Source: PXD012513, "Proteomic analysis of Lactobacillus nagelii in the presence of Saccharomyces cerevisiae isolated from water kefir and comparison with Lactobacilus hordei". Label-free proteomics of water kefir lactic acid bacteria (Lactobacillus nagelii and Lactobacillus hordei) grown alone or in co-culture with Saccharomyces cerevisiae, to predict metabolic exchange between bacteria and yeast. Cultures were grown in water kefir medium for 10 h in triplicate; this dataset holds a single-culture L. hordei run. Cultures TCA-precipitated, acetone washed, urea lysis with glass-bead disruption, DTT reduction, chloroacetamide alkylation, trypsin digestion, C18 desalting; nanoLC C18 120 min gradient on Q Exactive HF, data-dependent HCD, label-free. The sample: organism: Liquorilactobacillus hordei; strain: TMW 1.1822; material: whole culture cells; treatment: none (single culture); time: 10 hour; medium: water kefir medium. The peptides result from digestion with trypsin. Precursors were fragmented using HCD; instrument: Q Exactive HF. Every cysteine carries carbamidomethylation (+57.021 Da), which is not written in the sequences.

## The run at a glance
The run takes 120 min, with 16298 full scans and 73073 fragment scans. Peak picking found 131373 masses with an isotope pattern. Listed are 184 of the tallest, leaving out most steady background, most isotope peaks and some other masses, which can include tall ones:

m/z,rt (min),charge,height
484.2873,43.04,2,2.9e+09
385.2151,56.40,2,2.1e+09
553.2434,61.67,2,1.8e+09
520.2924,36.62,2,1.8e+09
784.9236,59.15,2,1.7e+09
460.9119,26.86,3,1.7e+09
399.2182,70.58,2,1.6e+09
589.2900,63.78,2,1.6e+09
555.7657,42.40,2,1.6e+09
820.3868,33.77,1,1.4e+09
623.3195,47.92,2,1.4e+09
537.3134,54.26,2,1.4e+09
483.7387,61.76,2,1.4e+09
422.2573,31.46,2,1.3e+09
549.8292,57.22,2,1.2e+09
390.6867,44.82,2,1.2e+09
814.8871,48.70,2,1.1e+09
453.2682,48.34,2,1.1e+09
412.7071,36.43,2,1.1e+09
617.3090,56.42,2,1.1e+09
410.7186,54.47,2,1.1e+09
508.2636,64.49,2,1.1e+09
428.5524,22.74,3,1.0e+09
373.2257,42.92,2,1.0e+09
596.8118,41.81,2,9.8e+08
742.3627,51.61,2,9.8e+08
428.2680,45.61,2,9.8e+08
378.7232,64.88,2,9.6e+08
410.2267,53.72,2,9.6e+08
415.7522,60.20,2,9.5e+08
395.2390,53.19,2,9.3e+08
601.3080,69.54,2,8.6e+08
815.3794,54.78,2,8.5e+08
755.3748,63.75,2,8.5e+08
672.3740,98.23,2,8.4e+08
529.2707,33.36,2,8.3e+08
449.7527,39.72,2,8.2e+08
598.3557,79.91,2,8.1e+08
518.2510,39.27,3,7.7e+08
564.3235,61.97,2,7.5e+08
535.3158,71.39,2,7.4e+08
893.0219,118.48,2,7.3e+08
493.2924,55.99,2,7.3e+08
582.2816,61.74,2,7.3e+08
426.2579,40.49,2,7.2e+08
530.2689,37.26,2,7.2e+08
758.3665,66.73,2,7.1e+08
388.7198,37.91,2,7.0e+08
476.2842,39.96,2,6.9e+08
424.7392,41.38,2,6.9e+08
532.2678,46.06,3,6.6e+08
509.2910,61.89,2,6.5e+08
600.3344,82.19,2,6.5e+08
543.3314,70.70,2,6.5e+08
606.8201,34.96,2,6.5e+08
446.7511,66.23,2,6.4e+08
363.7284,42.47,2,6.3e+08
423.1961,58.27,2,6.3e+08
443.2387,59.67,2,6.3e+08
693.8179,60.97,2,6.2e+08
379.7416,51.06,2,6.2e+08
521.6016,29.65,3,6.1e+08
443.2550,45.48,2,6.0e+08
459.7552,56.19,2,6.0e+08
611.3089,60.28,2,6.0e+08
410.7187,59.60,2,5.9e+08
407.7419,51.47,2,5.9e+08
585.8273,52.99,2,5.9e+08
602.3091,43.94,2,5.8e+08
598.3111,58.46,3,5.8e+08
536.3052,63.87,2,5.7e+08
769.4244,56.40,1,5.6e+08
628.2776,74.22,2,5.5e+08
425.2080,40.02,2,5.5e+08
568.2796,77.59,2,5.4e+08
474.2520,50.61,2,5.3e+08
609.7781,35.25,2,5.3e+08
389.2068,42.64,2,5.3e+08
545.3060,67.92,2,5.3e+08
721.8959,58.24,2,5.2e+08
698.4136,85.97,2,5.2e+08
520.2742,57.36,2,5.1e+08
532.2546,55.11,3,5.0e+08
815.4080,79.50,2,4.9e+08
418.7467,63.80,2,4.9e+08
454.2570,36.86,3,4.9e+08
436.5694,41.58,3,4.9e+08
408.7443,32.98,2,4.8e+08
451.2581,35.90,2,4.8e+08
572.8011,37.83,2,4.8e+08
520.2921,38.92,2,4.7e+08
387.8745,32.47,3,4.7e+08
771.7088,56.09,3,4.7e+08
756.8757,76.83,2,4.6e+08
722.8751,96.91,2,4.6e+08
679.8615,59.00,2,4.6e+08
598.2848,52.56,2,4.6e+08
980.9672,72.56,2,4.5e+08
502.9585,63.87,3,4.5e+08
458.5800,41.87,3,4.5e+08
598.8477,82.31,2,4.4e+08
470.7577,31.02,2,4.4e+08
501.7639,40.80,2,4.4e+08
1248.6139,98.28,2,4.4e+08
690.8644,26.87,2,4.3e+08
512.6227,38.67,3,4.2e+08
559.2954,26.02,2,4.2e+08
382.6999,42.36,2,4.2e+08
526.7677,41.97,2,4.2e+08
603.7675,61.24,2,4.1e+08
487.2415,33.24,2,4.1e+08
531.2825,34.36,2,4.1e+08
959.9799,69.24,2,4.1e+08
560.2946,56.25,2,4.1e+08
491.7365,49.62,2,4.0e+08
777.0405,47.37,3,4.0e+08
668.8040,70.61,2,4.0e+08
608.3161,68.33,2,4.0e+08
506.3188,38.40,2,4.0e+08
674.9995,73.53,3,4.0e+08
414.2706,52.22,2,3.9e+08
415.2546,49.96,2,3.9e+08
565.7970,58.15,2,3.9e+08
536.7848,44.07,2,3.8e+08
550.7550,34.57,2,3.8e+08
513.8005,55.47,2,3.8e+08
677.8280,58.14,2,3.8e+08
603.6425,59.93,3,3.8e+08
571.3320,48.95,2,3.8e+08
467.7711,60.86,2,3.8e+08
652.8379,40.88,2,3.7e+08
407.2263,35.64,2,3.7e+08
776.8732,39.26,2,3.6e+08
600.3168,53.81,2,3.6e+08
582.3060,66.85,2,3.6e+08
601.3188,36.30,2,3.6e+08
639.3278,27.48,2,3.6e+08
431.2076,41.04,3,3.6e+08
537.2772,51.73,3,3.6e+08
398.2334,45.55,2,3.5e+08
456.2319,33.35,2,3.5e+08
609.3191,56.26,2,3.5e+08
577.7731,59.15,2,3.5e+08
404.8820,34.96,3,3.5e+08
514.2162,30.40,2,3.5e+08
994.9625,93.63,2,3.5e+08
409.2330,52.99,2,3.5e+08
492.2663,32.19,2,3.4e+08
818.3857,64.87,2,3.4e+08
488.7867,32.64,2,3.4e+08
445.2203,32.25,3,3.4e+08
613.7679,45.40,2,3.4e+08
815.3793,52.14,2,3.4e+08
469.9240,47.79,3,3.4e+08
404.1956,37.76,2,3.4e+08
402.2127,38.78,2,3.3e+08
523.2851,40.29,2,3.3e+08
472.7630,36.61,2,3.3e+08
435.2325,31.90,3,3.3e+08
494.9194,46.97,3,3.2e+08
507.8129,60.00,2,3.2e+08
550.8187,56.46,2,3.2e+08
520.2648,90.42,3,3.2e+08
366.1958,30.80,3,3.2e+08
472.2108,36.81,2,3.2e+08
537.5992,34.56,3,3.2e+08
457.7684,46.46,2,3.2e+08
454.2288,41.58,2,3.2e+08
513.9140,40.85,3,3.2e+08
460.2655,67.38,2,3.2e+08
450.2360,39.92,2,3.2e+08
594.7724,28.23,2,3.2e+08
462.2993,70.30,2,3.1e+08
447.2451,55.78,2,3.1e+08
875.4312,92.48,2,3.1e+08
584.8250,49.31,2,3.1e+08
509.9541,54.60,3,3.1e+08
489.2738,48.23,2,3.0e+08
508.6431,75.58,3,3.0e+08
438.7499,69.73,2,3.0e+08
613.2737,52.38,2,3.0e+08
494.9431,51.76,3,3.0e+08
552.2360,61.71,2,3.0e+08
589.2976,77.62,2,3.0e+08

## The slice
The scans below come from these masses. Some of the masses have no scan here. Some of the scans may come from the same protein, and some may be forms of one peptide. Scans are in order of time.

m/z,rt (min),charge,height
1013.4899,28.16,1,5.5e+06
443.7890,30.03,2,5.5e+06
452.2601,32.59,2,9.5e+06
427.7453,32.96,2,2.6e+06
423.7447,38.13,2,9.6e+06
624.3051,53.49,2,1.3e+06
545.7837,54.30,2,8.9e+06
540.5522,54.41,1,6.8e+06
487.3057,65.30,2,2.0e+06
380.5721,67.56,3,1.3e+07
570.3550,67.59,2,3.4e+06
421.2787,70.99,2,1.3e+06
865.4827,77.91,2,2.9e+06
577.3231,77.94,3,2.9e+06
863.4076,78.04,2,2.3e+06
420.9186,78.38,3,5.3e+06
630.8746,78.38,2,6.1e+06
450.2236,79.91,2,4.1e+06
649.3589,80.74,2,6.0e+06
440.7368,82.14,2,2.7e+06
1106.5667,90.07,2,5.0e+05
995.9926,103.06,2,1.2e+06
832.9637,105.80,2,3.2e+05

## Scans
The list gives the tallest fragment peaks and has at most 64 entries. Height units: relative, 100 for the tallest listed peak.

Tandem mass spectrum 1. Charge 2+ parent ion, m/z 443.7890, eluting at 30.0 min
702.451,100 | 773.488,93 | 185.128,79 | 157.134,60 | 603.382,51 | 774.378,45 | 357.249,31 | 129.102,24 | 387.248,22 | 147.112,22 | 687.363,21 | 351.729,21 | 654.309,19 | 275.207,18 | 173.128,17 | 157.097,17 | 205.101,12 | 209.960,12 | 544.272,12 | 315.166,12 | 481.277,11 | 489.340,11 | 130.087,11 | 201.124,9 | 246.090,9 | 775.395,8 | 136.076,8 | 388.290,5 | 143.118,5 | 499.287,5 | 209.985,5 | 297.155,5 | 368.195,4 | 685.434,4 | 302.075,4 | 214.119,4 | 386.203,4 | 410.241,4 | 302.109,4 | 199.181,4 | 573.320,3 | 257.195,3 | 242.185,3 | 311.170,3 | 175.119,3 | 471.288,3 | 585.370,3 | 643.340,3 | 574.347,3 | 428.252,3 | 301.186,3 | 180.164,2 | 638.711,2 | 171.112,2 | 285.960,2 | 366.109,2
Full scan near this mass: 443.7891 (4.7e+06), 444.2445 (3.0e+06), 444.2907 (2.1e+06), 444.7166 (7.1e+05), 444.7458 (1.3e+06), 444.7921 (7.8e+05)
Matched peaks:
y1 +K 147.11
y2 +K 275.21
y3 +I 388.29
y4 +T 489.34
y5 +N 603.38
y6 +V 702.45
y6++ 351.73
y7 +A 773.49
y7++ 387.25
b2 +IA 185.13
b5 +VNT 499.29
y1-H2O 129.10
y1-NH3 130.09
y2-H2O 257.20
y5-H2O 585.37
b5-H2O 481.28
a2 157.13
int AV-CO 143.12
int AV 171.11
int VN 214.12
int IK 242.19
int AVNT 386.20
int VNTI 428.25
ID: IAVNTIKK (confidence 0.99)
Source protein: Nucleoid occlusion protein (BSQ49_10740, A0A3Q8CKW1, Liquorilactobacillus hordei)
Probably co-isolated: ISNSEPLK, 2+, precursor 444.24. Ions: b2 201.12, b3 315.17, y3 357.25, y5 573.32, y6 687.36

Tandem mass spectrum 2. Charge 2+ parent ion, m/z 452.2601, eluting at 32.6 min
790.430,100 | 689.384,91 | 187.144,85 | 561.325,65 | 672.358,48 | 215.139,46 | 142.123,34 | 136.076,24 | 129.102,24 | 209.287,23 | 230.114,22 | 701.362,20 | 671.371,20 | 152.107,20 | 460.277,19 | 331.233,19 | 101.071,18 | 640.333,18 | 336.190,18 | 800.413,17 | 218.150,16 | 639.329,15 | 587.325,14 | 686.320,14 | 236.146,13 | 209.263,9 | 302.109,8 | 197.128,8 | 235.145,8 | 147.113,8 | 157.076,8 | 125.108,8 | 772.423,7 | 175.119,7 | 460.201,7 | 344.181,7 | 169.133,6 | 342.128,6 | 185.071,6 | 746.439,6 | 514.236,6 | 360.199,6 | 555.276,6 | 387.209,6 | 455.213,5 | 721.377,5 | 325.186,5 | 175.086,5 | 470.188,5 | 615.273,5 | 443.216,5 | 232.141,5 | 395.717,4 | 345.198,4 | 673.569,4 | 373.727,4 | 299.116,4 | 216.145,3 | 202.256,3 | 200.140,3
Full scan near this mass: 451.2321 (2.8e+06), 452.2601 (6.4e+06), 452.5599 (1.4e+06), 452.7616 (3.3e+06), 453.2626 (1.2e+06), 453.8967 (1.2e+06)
Matched peaks:
y1 +K 147.11
y2 +A 218.15
y3 +L 331.23
y4 +E 460.28
y5 +T 561.33
y6 +Q 689.38
y6++ 345.20
y7 +T 790.43
y7++ 395.72
b2 +LT 215.14
y1-H2O 129.10
y2-H2O 200.14
y6-H2O 671.37
y6-NH3 672.36
y6-H2O++ 336.19
y7-H2O 772.42
y7-NH3++ 387.21
b2-H2O 197.13
b3-H2O 325.19
b5-H2O 555.28
a2 187.14
int TQ 230.11
int TEL 344.18
int TQTE 460.20
imm. Q 101.07
b2 isotope 216.15
ID: LTQTELAK (confidence 0.99)
Source protein: Nucleoid occlusion protein (BSQ49_10740, A0A3Q8CKW1, Liquorilactobacillus hordei)

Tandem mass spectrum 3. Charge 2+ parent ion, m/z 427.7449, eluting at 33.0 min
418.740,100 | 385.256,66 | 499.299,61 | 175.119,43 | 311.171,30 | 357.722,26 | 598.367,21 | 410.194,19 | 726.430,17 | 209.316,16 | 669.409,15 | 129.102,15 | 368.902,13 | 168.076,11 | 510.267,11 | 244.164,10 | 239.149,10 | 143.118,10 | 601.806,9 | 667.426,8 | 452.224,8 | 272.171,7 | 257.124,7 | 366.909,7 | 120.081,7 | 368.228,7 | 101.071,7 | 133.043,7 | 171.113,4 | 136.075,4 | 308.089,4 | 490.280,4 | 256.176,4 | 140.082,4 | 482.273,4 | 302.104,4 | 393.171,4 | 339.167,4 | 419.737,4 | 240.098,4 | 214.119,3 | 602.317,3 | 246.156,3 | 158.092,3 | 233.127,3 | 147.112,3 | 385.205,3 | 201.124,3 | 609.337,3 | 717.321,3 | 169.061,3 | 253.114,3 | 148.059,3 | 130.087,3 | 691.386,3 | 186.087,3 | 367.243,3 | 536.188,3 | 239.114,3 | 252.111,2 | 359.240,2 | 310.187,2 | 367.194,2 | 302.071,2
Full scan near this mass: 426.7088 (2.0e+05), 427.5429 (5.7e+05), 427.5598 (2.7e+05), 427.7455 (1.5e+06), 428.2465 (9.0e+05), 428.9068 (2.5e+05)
Matched peaks:
y1 +R 175.12
y2 +A 246.16
y3 +I 359.24
y7 669.41
y8 +G 726.43
b2 +QG 186.09
b7 609.34
b2-H2O 168.08
b2-NH3 169.06
a1 101.07
a2 158.09
prec-H2O++ 418.74
int GGV 214.12
int GGVP 311.17
ID: QGGVPGIAR (confidence 0.99)
Source protein: Uncharacterized protein YLR012C (YLR012C, Q07927, Saccharomyces cerevisiae)

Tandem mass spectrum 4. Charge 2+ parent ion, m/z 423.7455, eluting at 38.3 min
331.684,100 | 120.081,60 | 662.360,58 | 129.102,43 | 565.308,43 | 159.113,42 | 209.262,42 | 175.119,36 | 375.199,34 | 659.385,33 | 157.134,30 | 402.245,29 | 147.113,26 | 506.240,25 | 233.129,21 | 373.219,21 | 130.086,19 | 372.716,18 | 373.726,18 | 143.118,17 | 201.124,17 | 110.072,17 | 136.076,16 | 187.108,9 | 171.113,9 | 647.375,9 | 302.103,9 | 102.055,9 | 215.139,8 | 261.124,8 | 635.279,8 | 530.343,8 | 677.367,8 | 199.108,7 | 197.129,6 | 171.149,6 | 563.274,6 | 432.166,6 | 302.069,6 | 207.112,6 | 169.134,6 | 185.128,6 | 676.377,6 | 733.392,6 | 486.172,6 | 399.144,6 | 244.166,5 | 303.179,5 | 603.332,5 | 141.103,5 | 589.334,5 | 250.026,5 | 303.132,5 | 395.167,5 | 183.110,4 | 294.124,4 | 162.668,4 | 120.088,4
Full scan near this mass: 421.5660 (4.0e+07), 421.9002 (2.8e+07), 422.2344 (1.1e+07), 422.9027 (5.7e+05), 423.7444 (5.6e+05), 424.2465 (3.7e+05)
Matched peaks:
y1 +R 175.12
y2 +Q 303.18
y3 +V 402.25
y4 +Y 565.31
y5 +P 662.36
y5++ 331.68
y6 +A 733.39
b2 +LA 185.13
a2 157.13
imm. Y 136.08
ID: LAPYVQR (confidence 0.99)
Source protein: Nucleoid occlusion protein (BSQ49_10740, A0A3Q8CKW1, Liquorilactobacillus hordei)

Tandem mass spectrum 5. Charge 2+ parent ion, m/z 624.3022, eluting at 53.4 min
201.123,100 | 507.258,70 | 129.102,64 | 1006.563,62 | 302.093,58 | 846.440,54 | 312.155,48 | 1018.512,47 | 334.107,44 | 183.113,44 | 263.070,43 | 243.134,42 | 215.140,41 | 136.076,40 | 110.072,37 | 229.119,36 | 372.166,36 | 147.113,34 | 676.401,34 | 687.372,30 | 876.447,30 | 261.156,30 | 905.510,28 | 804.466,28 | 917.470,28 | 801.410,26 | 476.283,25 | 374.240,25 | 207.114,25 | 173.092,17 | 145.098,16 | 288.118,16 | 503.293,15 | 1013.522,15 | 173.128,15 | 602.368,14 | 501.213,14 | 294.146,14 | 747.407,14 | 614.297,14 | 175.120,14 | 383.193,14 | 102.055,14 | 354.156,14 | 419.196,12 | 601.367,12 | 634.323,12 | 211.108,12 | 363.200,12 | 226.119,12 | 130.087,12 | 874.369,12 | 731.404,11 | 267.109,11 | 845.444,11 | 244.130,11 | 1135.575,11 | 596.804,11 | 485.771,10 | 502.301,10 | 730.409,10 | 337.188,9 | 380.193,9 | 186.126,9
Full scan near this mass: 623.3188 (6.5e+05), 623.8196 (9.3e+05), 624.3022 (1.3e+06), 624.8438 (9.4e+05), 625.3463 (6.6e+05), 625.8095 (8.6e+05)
Matched peaks:
y1 +K 147.11
y2 +N 261.16
y3 +L 374.24
y5 +ME 634.32
y6 +L 747.41
y7 +E 876.45
y8 +H 1013.52
y8++ 507.26
b3 +AYH 372.17
b4 +E 501.21
b5 +L 614.30
b7 +ME 874.37
y1-H2O 129.10
y1-NH3 130.09
y2-NH3 244.13
b3-H2O 354.16
a2 207.11
int HEL 380.19
imm. E 102.06
imm. H 110.07
imm. Y 136.08
ID: AYHELMELNK (confidence 0.90)
Source protein: Nucleoid occlusion protein (BSQ49_10740, A0A3Q8CKW1, Liquorilactobacillus hordei)

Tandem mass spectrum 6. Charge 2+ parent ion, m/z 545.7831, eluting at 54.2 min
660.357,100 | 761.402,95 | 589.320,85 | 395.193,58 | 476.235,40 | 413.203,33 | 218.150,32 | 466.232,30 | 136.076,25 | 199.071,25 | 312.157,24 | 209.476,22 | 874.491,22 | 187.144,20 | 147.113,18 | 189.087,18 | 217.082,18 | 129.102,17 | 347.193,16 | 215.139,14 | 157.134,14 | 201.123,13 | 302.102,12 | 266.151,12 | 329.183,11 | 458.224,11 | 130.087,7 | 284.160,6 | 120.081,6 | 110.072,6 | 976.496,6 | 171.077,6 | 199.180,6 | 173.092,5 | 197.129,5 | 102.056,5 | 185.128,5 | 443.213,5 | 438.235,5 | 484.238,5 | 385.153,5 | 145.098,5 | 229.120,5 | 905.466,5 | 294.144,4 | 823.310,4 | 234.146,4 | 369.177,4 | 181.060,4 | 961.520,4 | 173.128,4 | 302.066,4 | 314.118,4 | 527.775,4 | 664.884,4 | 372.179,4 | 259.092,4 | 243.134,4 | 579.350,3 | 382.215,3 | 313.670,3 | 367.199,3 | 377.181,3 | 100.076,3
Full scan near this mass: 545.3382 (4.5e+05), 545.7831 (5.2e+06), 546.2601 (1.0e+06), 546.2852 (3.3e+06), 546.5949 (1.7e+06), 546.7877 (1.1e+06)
Matched peaks:
y1 +K 147.11
y2 +A 218.15
y3 +E 347.19
y4 +E 476.24
y5 +I 589.32
y6 +A 660.36
y7 +T 761.40
y8 +L 874.49
y9 +S 961.52
b2 +ES 217.08
y1-H2O 129.10
y1-NH3 130.09
y2-NH3 201.12
y3-H2O 329.18
y4-H2O 458.22
b2-H2O 199.07
b3-H2O 312.16
b4-H2O 413.20
b5-H2O 484.24
a1 102.06
a2 189.09
int TA-CO 145.10
int AI-CO 157.13
int TA 173.09
int AI 185.13
int LT-CO 187.14
int LT-H2O 197.13
int LT 215.14
int IE 243.13
int EE 259.09
int IEE 372.18
int AIEE 443.21
ID: ESLTAIEEAK (confidence 0.99)
Source protein: Nucleoid occlusion protein (BSQ49_10740, A0A3Q8CKW1, Liquorilactobacillus hordei)

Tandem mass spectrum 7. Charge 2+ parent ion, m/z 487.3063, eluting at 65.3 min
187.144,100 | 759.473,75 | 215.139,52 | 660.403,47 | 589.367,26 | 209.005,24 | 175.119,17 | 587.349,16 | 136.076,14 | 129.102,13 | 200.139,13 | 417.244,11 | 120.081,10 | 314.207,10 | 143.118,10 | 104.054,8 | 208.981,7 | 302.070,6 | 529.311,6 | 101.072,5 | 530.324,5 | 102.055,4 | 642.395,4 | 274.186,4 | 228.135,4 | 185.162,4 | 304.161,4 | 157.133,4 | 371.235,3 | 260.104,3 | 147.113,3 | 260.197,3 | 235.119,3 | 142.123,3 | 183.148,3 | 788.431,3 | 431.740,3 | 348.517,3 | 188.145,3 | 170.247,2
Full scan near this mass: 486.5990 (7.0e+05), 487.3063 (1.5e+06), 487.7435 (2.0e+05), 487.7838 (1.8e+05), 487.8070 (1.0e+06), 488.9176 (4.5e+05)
Matched peaks:
y1 +R 175.12
y2 +V 274.19
y5 +TTL 589.37
y6 +A 660.40
y7 +V 759.47
b2 +TL 215.14
b3 +V 314.21
y6-H2O 642.40
y7-H2O++ 371.24
a2 187.14
a2 isotope 188.15
ID: TLVATTLVR (confidence 0.99)
Source protein: HTH lacI-type domain-containing protein (BSQ49_05785, A0A3Q8CK92, Liquorilactobacillus hordei)

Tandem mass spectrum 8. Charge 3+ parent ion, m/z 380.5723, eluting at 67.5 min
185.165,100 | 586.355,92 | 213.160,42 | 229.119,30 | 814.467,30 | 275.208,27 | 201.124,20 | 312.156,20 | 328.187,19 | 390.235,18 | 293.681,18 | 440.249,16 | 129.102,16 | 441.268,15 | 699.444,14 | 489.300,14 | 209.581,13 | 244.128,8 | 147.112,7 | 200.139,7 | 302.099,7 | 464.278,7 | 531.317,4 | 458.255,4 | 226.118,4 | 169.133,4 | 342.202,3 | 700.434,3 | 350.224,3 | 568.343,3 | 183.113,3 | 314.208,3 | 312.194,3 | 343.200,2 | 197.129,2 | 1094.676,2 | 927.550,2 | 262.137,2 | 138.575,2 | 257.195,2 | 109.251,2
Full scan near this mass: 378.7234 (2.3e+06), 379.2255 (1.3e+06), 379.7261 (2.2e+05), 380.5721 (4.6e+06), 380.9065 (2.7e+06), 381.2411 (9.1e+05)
Matched peaks:
y1 +K 147.11
y2 +K 275.21
y3 +D 390.24
y4 +V 489.30
y5 +P 586.36
y5++ 293.68
y6 +I 699.44
y6++ 350.22
y7 +D 814.47
y8 +I 927.55
y8++ 464.28
b2 +IV 213.16
b4 +ID 441.27
y1-H2O 129.10
y2-H2O 257.20
y5-H2O 568.34
a2 185.17
int PV-CO 169.13
int PV 197.13
int ID-CO 201.12
int ID 229.12
int DK 244.13
int PVD 312.16
int VID 328.19
int IDI 342.20
int VDK 343.20
int PVDK 440.25
ID: IVIDIPVDKK (confidence 0.99)
Source protein: Nucleoid occlusion protein (BSQ49_10740, A0A3Q8CKW1, Liquorilactobacillus hordei)

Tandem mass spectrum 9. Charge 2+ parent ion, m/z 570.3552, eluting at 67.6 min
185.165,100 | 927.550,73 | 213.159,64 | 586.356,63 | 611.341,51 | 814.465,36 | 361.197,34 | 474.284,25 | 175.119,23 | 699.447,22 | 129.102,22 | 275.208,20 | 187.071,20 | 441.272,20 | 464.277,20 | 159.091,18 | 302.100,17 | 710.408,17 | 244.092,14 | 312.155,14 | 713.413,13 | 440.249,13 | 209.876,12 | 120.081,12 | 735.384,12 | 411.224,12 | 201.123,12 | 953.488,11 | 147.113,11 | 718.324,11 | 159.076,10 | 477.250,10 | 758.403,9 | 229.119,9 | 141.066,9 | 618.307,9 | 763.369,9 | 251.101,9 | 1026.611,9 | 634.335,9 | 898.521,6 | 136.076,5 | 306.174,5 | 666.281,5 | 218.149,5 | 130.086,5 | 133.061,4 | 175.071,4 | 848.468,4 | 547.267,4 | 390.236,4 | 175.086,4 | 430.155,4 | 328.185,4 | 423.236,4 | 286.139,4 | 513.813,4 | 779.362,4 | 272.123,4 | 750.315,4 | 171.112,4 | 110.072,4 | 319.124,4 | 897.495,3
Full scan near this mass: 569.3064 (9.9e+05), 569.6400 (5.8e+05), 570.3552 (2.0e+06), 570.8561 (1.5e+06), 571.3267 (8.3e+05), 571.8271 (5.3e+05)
Same neutral mass as scan 8, in a different charge state and at about the same time. Recurring here: that scan's y1, y2, y3, y5, y6, y7, y8 and y8++.
Matched peaks:
y1 +K 147.11
y2 +K 275.21
y3 +D 390.24
y5 +PV 586.36
y6 +I 699.45
y7 +D 814.47
y8 +I 927.55
y8++ 464.28
y9 +V 1026.61
y9++ 513.81
b2 +IV 213.16
b4 +ID 441.27
y1-H2O 129.10
y1-NH3 130.09
a2 185.17
int ID-CO 201.12
int ID 229.12
int PVD 312.16
int VID 328.19
int PVDK 440.25
ID: IVIDIPVDKK (confidence 0.99)
Source protein: Nucleoid occlusion protein (BSQ49_10740, A0A3Q8CKW1, Liquorilactobacillus hordei)
Probably co-isolated: HIATPNEVLTSGETIK, 3+, precursor 570.64. Ions: b4 423.24, b6 634.34, y7 735.38, b7 763.37, y8 848.47

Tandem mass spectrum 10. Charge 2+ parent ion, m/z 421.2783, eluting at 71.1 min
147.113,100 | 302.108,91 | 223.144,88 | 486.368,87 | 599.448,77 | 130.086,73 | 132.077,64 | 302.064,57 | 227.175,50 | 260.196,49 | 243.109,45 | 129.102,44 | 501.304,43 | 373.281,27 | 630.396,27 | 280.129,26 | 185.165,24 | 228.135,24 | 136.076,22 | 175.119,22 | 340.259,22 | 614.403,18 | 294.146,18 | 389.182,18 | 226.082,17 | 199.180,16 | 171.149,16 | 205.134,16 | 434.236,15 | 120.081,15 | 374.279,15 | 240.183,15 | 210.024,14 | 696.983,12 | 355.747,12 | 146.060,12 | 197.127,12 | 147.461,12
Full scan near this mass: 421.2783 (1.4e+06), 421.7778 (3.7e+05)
Matched peaks:
y1 +K 147.11
y2 +I 260.20
y3 +L 373.28
y4 +L 486.37
y5 +L 599.45
b2 +NQ 243.11
y1-H2O 129.10
y1-NH3 130.09
y6-NH3++ 355.75
b2-NH3 226.08
int LLL 340.26
ID: NQLLLIK (confidence 0.95)
Source protein: HTH lacI-type domain-containing protein (BSQ49_05785, A0A3Q8CK92, Liquorilactobacillus hordei)

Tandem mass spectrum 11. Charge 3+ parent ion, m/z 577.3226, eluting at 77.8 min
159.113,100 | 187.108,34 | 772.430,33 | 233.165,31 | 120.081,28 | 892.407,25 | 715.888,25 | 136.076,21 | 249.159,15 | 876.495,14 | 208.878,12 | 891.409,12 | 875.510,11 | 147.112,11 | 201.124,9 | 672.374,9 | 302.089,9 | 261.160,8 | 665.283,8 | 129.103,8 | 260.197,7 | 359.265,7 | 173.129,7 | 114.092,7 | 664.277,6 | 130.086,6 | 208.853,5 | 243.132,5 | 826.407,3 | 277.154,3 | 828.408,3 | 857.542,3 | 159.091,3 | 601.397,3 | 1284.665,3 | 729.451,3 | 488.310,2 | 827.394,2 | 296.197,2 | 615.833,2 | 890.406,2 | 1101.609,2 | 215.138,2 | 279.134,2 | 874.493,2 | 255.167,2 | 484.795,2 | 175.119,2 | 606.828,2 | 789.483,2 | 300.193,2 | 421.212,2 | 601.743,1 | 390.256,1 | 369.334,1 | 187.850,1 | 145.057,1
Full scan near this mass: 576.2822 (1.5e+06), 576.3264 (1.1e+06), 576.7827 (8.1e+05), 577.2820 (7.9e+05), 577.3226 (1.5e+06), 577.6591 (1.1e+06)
Matched peaks:
y1 +K 147.11
y2 +I 260.20
y3 +V 359.27
y4 +E 488.31
y5 +I 601.40
y6 +Q 729.45
y7 +K 857.54
y9 +DE 1101.61
y10++ +E 615.83
y11++ +L 672.37
y12++ +S 715.89
y13++ +L 772.43
b2 +SV 187.11
b3 +L 300.19
y1-H2O 129.10
y1-NH3 130.09
y8-H2O++ 484.80
y10-H2O++ 606.83
a2 159.11
int LS-CO 173.13
int LS 201.12
int LE-CO 215.14
int LE 243.13
ID: SVLSLEDEKQIEVIK (confidence 0.99)
Source protein: Nucleoid occlusion protein (BSQ49_10740, A0A3Q8CKW1, Liquorilactobacillus hordei)

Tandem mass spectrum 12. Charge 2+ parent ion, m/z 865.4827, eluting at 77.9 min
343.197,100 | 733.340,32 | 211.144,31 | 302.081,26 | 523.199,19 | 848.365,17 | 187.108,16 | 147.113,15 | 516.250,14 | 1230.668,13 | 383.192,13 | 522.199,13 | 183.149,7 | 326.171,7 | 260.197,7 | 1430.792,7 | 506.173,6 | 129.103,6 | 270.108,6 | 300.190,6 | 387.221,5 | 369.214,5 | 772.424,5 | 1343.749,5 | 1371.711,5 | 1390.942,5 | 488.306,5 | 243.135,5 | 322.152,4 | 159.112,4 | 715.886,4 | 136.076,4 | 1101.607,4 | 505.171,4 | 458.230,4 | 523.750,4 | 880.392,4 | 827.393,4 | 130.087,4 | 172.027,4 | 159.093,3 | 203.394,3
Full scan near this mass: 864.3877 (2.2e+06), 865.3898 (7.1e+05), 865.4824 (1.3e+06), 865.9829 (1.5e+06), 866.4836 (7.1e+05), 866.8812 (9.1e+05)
Same neutral mass as scan 11, at another charge and at about the same time. Recurring here: that scan's b2, b3, y1, y2, y4, y9, y12++ and y13++.
Matched peaks:
y1 +K 147.11
y2 +I 260.20
y4 +EV 488.31
y9 1101.61
y10 +E 1230.67
y11 +L 1343.75
y12 +S 1430.79
y12++ 715.89
y13++ +L 772.42
b2 +SV 187.11
b3 +L 300.19
b4 +S 387.22
b12 1371.71
y1-H2O 129.10
y1-NH3 130.09
b4-H2O 369.21
a2 159.11
ID: SVLSLEDEKQIEVIK (confidence 0.99)
Source protein: Nucleoid occlusion protein (BSQ49_10740, A0A3Q8CKW1, Liquorilactobacillus hordei)

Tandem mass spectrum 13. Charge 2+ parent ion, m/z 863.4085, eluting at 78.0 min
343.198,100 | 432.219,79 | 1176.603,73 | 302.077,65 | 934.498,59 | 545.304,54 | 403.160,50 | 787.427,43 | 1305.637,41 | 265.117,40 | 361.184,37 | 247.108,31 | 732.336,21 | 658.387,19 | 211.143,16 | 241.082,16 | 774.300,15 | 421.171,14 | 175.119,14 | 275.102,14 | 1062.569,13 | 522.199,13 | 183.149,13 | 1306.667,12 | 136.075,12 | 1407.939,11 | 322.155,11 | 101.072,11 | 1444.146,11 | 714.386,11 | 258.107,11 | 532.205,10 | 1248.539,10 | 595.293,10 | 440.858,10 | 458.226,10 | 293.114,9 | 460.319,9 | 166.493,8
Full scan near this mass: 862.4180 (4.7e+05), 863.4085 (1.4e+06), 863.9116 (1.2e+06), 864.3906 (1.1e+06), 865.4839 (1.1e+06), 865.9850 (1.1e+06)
Matched peaks:
y1 +R 175.12
y3 +GE 361.18
y4 +A 432.22
y5 +I 545.30
y6 +I 658.39
y7 +E 787.43
y8 +F 934.50
y9 +Q 1062.57
y10 +N 1176.60
y11 +E 1305.64
b2 +EY 293.11
b3 +Q 421.17
b2-H2O 275.10
b3-H2O 403.16
b4-H2O 532.21
b6-H2O 774.30
a2 265.12
int QE 258.11
imm. Q 101.07
imm. Y 136.08
ID: EYQENQFEIIAGER (confidence 0.99)
Source protein: Nucleoid occlusion protein (BSQ49_10740, A0A3Q8CKW1, Liquorilactobacillus hordei)

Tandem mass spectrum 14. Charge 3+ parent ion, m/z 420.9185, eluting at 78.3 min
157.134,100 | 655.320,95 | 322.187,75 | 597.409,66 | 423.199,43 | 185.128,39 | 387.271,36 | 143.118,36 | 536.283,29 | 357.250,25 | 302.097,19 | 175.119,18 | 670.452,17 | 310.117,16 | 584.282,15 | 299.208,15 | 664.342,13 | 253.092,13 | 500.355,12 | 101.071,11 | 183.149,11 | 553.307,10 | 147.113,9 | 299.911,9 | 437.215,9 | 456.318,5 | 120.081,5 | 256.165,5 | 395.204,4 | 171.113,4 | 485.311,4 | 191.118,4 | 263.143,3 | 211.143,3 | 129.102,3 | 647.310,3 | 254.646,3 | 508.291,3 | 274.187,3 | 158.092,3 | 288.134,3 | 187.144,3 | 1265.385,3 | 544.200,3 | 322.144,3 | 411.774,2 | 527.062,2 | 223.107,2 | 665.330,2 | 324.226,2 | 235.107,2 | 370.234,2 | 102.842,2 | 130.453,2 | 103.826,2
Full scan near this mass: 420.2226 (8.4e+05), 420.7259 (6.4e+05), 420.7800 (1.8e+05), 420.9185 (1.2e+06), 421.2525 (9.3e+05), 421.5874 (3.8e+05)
Matched peaks:
y1 +R 175.12
y2 +V 274.19
y3 +I 387.27
y4 +I 500.36
y5 +P 597.41
y5++ 299.21
b2 +DH 253.09
b3 +G 310.12
b4 +L 423.20
b5 +L 536.28
b6 +Q 664.34
y1-NH3 158.09
b6-NH3 647.31
a4 395.20
a5 508.29
int PII 324.23
imm. Q 101.07
ID: DHGLLQPIIVR (confidence 0.99)
Source protein: Nucleoid occlusion protein (BSQ49_10740, A0A3Q8CKW1, Liquorilactobacillus hordei)

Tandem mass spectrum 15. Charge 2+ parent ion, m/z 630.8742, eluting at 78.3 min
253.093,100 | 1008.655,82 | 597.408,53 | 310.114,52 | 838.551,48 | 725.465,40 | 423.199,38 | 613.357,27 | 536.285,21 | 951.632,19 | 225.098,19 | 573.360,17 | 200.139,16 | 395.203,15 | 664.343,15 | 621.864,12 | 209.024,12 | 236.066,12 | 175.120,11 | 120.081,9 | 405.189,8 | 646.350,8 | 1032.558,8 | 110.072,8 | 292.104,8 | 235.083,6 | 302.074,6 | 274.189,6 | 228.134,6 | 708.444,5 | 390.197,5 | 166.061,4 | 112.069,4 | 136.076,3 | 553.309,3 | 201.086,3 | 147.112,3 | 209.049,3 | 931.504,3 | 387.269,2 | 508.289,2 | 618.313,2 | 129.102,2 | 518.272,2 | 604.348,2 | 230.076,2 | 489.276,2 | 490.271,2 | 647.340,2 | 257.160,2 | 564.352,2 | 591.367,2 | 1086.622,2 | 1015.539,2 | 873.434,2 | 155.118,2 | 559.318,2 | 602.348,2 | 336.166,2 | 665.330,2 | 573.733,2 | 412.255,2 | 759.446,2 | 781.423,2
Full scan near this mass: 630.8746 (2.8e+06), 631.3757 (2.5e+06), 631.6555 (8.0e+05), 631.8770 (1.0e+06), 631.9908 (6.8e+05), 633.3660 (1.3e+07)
Same neutral mass as scan 14, in a different charge state and at about the same time. Recurring here: scan 14's b3, b4, b5, b6, y1, y2, y3 and y5.
Matched peaks:
y1 +R 175.12
y2 +V 274.19
y3 +I 387.27
y5 +PI 597.41
y6 +Q 725.47
y7 +L 838.55
y8 +L 951.63
y9 +G 1008.66
y10++ +H 573.36
b2 +DH 253.09
b3 +G 310.11
b4 +L 423.20
b5 +L 536.29
b6 +Q 664.34
b10 1086.62
y2-NH3 257.16
y6-NH3 708.44
b2-H2O 235.08
b3-H2O 292.10
b4-H2O 405.19
b5-H2O 518.27
a2 225.10
a4 395.20
a5 508.29
prec-H2O++ 621.86
int GLLQ 412.26
imm. H 110.07
ID: DHGLLQPIIVR (confidence 0.99)
Source protein: Nucleoid occlusion protein (BSQ49_10740, A0A3Q8CKW1, Liquorilactobacillus hordei)

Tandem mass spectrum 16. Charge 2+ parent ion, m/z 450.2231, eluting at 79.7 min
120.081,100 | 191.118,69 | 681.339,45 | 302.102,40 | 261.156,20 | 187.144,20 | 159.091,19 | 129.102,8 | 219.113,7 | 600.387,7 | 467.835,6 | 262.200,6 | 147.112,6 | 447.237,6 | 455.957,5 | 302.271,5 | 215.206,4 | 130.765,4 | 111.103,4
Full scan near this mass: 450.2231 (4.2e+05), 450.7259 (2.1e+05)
Matched peaks:
y1 +K 147.11
y2 +N 261.16
y3 +W 447.24
y5 +SF 681.34
b2 +AF 219.11
y1-H2O 129.10
a2 191.12
imm. F 120.08
imm. W 159.09
ID: AFSFWNK (confidence 0.98)
Source protein: Nucleoid occlusion protein (BSQ49_10740, A0A3Q8CKW1, Liquorilactobacillus hordei)

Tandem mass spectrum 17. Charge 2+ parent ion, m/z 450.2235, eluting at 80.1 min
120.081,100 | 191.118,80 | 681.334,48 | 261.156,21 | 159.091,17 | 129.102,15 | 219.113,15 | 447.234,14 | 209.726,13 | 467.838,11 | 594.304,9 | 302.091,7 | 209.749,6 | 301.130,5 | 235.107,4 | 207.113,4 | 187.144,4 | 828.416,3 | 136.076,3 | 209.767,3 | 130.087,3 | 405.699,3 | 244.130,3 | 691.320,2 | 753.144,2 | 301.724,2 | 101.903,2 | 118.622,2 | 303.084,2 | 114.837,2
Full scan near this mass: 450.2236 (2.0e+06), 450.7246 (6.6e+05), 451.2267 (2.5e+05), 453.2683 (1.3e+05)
The same precursor as scan 16 and at about the same time. Shared peaks include that scan's b2, y2, y3 and y5.
Matched peaks:
y2 +NK 261.16
y3 +W 447.23
y4 +F 594.30
y5 +S 681.33
b2 +AF 219.11
y1-H2O 129.10
y1-NH3 130.09
y2-NH3 244.13
y6-H2O++ 405.70
a2 191.12
int FS-CO 207.11
int FS 235.11
int WN 301.13
imm. F 120.08
imm. W 159.09
ID: AFSFWNK (confidence 0.99)
Source protein: Nucleoid occlusion protein (BSQ49_10740, A0A3Q8CKW1, Liquorilactobacillus hordei)

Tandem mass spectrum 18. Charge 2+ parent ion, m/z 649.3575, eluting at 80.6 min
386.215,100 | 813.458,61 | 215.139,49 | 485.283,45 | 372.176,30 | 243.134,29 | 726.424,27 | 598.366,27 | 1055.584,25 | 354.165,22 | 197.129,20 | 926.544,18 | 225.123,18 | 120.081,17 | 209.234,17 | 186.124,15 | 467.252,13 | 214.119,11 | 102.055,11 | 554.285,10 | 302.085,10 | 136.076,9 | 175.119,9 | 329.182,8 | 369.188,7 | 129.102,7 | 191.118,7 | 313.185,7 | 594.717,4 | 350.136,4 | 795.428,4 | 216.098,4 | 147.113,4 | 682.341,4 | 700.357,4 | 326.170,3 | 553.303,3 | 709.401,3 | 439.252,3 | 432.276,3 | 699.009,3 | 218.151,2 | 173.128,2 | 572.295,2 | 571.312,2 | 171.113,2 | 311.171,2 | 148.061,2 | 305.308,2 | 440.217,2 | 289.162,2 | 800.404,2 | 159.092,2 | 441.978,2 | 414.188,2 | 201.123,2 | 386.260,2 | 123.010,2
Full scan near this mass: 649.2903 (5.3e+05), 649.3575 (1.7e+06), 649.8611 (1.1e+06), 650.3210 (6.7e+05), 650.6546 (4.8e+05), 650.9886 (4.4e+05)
Matched peaks:
y1 +R 175.12
y2 +N 289.16
y3 +P 386.22
y4 +V 485.28
y5 +I 598.37
y6 +Q 726.42
y7 +S 813.46
y8 +L 926.54
y9 +E 1055.58
b2 +EI 243.13
b3 +E 372.18
b5 +LS 572.30
b6 +Q 700.36
y3-NH3 369.19
y6-NH3 709.40
b2-H2O 225.12
b3-H2O 354.17
b4-H2O 467.25
b5-H2O 554.29
b6-H2O 682.34
b7-H2O 795.43
a1 102.06
a2 215.14
int LS-CO 173.13
int VP 197.13
int LS 201.12
int SQ 216.10
int VPN 311.17
int LSQ 329.18
ID: EIELSQIVPNR (confidence 0.99)
Source protein: Nucleoid occlusion protein (BSQ49_10740, A0A3Q8CKW1, Liquorilactobacillus hordei)

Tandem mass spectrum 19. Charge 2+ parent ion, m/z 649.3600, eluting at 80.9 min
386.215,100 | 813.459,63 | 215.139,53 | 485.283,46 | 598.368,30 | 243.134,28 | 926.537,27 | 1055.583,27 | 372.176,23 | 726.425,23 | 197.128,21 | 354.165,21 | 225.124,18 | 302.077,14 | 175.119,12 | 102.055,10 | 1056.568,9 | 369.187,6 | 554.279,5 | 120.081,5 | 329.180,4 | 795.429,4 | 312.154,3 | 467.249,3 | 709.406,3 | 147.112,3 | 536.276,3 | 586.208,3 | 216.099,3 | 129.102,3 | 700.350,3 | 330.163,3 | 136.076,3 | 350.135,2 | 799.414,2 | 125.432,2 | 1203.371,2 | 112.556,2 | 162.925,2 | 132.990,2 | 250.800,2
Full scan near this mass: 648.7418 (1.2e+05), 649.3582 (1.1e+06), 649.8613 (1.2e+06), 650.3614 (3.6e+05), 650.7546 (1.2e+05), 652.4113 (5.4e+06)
Same precursor as scan 18 and at about the same time. Recurring here: scan 18's y1, y3, y4, y5, y6, y7, y8 and y9.
Matched peaks:
y1 +R 175.12
y3 +PN 386.22
y4 +V 485.28
y5 +I 598.37
y6 +Q 726.43
y7 +S 813.46
y8 +L 926.54
y9 +E 1055.58
b2 +EI 243.13
b3 +E 372.18
b6 +LSQ 700.35
y3-NH3 369.19
b2-H2O 225.12
b3-H2O 354.17
b4-H2O 467.25
b5-H2O 554.28
b7-H2O 795.43
a1 102.06
a2 215.14
int VP 197.13
int SQ 216.10
int LSQ 329.18
ID: EIELSQIVPNR (confidence 0.99)
Source protein: Nucleoid occlusion protein (BSQ49_10740, A0A3Q8CKW1, Liquorilactobacillus hordei)

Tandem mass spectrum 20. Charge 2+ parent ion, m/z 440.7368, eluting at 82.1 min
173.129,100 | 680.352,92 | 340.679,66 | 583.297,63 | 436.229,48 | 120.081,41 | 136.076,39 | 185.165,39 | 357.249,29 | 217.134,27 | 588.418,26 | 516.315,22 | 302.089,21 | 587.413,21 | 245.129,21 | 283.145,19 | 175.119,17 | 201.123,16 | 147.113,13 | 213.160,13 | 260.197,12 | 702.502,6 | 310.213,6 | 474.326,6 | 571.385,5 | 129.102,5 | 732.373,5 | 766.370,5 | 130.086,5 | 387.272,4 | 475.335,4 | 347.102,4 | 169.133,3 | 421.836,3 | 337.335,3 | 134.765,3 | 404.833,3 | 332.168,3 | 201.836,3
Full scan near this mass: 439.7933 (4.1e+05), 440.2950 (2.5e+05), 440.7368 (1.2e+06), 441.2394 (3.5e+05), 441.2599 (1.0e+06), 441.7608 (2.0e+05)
Matched peaks:
y1 +R 175.12
y3 +FN 436.23
y4 +F 583.30
y5 +P 680.35
y5++ 340.68
b2 +SL 201.12
y5-NH3++ 332.17
a2 173.13
int PF-CO 217.13
int PF 245.13
imm. F 120.08
ID: SLPFFNR (confidence 0.60)
Source protein: HTH lacI-type domain-containing protein (BSQ49_05785, A0A3Q8CK92, Liquorilactobacillus hordei), if the peptide is right

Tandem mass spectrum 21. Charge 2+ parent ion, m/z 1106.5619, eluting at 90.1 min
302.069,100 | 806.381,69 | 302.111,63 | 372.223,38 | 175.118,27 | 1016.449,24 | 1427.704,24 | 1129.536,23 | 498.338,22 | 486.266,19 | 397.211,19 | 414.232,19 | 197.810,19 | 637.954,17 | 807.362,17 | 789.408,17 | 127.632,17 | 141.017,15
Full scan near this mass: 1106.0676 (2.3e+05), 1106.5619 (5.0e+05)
Matched peaks:
y3 +PQK 372.22
y4 +N 486.27
y8 1016.45
y9 +I 1129.54
y12 +GQL 1427.70
b4 414.23
b4-NH3 397.21
ID: QALTQLQGQLINDDWNPQK selected as M+2 (confidence 0.75); or QALTQLQ[Deamidated]GQLINDDWNPQK selected as M+1 (confidence 0.05); or QALTQ[Deamidated]LQGQLINDDWNPQK selected as M+1 (confidence 0.05)
A deamidated peptide is hard to tell from a heavier isotope of the unmodified one.
Source protein: HTH lacI-type domain-containing protein (BSQ49_05785, A0A3Q8CK92, Liquorilactobacillus hordei)

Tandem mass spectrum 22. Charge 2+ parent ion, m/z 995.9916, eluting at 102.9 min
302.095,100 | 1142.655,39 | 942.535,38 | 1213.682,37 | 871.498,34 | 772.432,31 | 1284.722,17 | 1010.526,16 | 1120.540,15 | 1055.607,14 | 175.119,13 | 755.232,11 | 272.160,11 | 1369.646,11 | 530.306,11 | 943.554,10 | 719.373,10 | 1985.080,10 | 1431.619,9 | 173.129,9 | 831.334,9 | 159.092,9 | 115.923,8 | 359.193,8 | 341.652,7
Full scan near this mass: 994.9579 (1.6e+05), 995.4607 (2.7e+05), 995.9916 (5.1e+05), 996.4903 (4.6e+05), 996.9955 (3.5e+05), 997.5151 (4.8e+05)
Matched peaks:
y1 +R 175.12
y4 +NLQ 530.31
y6 +IE 772.43
y7 +V 871.50
y8 +A 942.54
y9 +L 1055.61
y10 +S 1142.66
y11 +A 1213.68
y12 +A 1284.72
b8-H2O 831.33
int ASL 272.16
ID: EMTDTEAASLAVIENLQR (confidence 0.99)
Source protein: Nucleoid occlusion protein (BSQ49_10740, A0A3Q8CKW1, Liquorilactobacillus hordei)

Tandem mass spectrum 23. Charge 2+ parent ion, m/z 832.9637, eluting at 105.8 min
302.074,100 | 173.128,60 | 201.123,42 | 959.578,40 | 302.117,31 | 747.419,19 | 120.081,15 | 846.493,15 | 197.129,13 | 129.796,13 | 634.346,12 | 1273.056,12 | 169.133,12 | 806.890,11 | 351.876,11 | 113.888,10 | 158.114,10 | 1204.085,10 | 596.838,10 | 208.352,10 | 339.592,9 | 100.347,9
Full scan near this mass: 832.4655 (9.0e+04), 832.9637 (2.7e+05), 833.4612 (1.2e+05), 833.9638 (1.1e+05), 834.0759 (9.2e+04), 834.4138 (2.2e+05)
Matched peaks:
y6 634.35
y7 +L 747.42
y8 +V 846.49
y9 +L 959.58
b2 +TV 201.12
a2 173.13
imm. F 120.08
ID: TVFSN[Deamidated]GVLVLGTDLTK (confidence 0.50); or TVFSNGVLVLGTDLTK selected as M+1 (confidence 0.40)
A deamidated peptide is hard to tell from a heavier isotope of the unmodified one.
Source protein: HTH lacI-type domain-containing protein (BSQ49_05785, A0A3Q8CK92, Liquorilactobacillus hordei)

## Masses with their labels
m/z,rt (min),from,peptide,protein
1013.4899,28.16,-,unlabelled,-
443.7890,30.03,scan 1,IAVNTIKK,Nucleoid occlusion protein (A0A3Q8CKW1)
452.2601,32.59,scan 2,LTQTELAK,Nucleoid occlusion protein (A0A3Q8CKW1)
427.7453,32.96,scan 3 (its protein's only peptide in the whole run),QGGVPGIAR,YLR012C (rests on one peptide)
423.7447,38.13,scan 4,LAPYVQR,Nucleoid occlusion protein (A0A3Q8CKW1)
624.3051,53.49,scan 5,AYHELMELNK,Nucleoid occlusion protein (A0A3Q8CKW1)
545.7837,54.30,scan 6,ESLTAIEEAK,Nucleoid occlusion protein (A0A3Q8CKW1)
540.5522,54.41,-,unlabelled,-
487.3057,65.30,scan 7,TLVATTLVR,HTH lacI-type domain-containing protein (A0A3Q8CK92)
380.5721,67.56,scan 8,IVIDIPVDKK,Nucleoid occlusion protein (A0A3Q8CKW1)
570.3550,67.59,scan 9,IVIDIPVDKK,Nucleoid occlusion protein (A0A3Q8CKW1)
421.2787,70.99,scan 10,NQLLLIK,HTH lacI-type domain-containing protein (A0A3Q8CK92)
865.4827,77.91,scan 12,SVLSLEDEKQIEVIK,Nucleoid occlusion protein (A0A3Q8CKW1)
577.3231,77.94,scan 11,SVLSLEDEKQIEVIK,Nucleoid occlusion protein (A0A3Q8CKW1)
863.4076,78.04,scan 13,EYQENQFEIIAGER,Nucleoid occlusion protein (A0A3Q8CKW1)
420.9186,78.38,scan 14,DHGLLQPIIVR,Nucleoid occlusion protein (A0A3Q8CKW1)
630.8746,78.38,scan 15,DHGLLQPIIVR,Nucleoid occlusion protein (A0A3Q8CKW1)
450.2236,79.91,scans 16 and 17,AFSFWNK,Nucleoid occlusion protein (A0A3Q8CKW1)
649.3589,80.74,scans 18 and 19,EIELSQIVPNR,Nucleoid occlusion protein (A0A3Q8CKW1)
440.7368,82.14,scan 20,SLPFFNR (uncertain),"HTH lacI-type domain-containing protein (A0A3Q8CK92), if the peptide is right"
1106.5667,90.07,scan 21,QALTQLQGQLINDDWNPQK selected as M+2 (uncertain),HTH lacI-type domain-containing protein (A0A3Q8CK92)
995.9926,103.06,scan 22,EMTDTEAASLAVIENLQR,Nucleoid occlusion protein (A0A3Q8CKW1)
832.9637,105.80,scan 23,TVFSN[Deamidated]GVLVLGTDLTK (uncertain),HTH lacI-type domain-containing protein (A0A3Q8CK92)

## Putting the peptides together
- Scans 1, 2, 4, 5, 6, 8, 9, 11, 12, 13, 14, 15, 16, 17, 18, 19 and 22: 12 peptides of Nucleoid occlusion protein (BSQ49_10740, A0A3Q8CKW1, Liquorilactobacillus hordei). These scans cover residues 2-8, 21-31, 52-76, 95-140, 158-164, 178-192, 237-244 and 269-278 of its 283 residues.
- Scans 7, 10, 21 and 23: 4 peptides of HTH lacI-type domain-containing protein (BSQ49_05785, A0A3Q8CK92, Liquorilactobacillus hordei). These scans cover residues 119-141 and 303-330 of its 334 residues. Scan 20 may belong here too.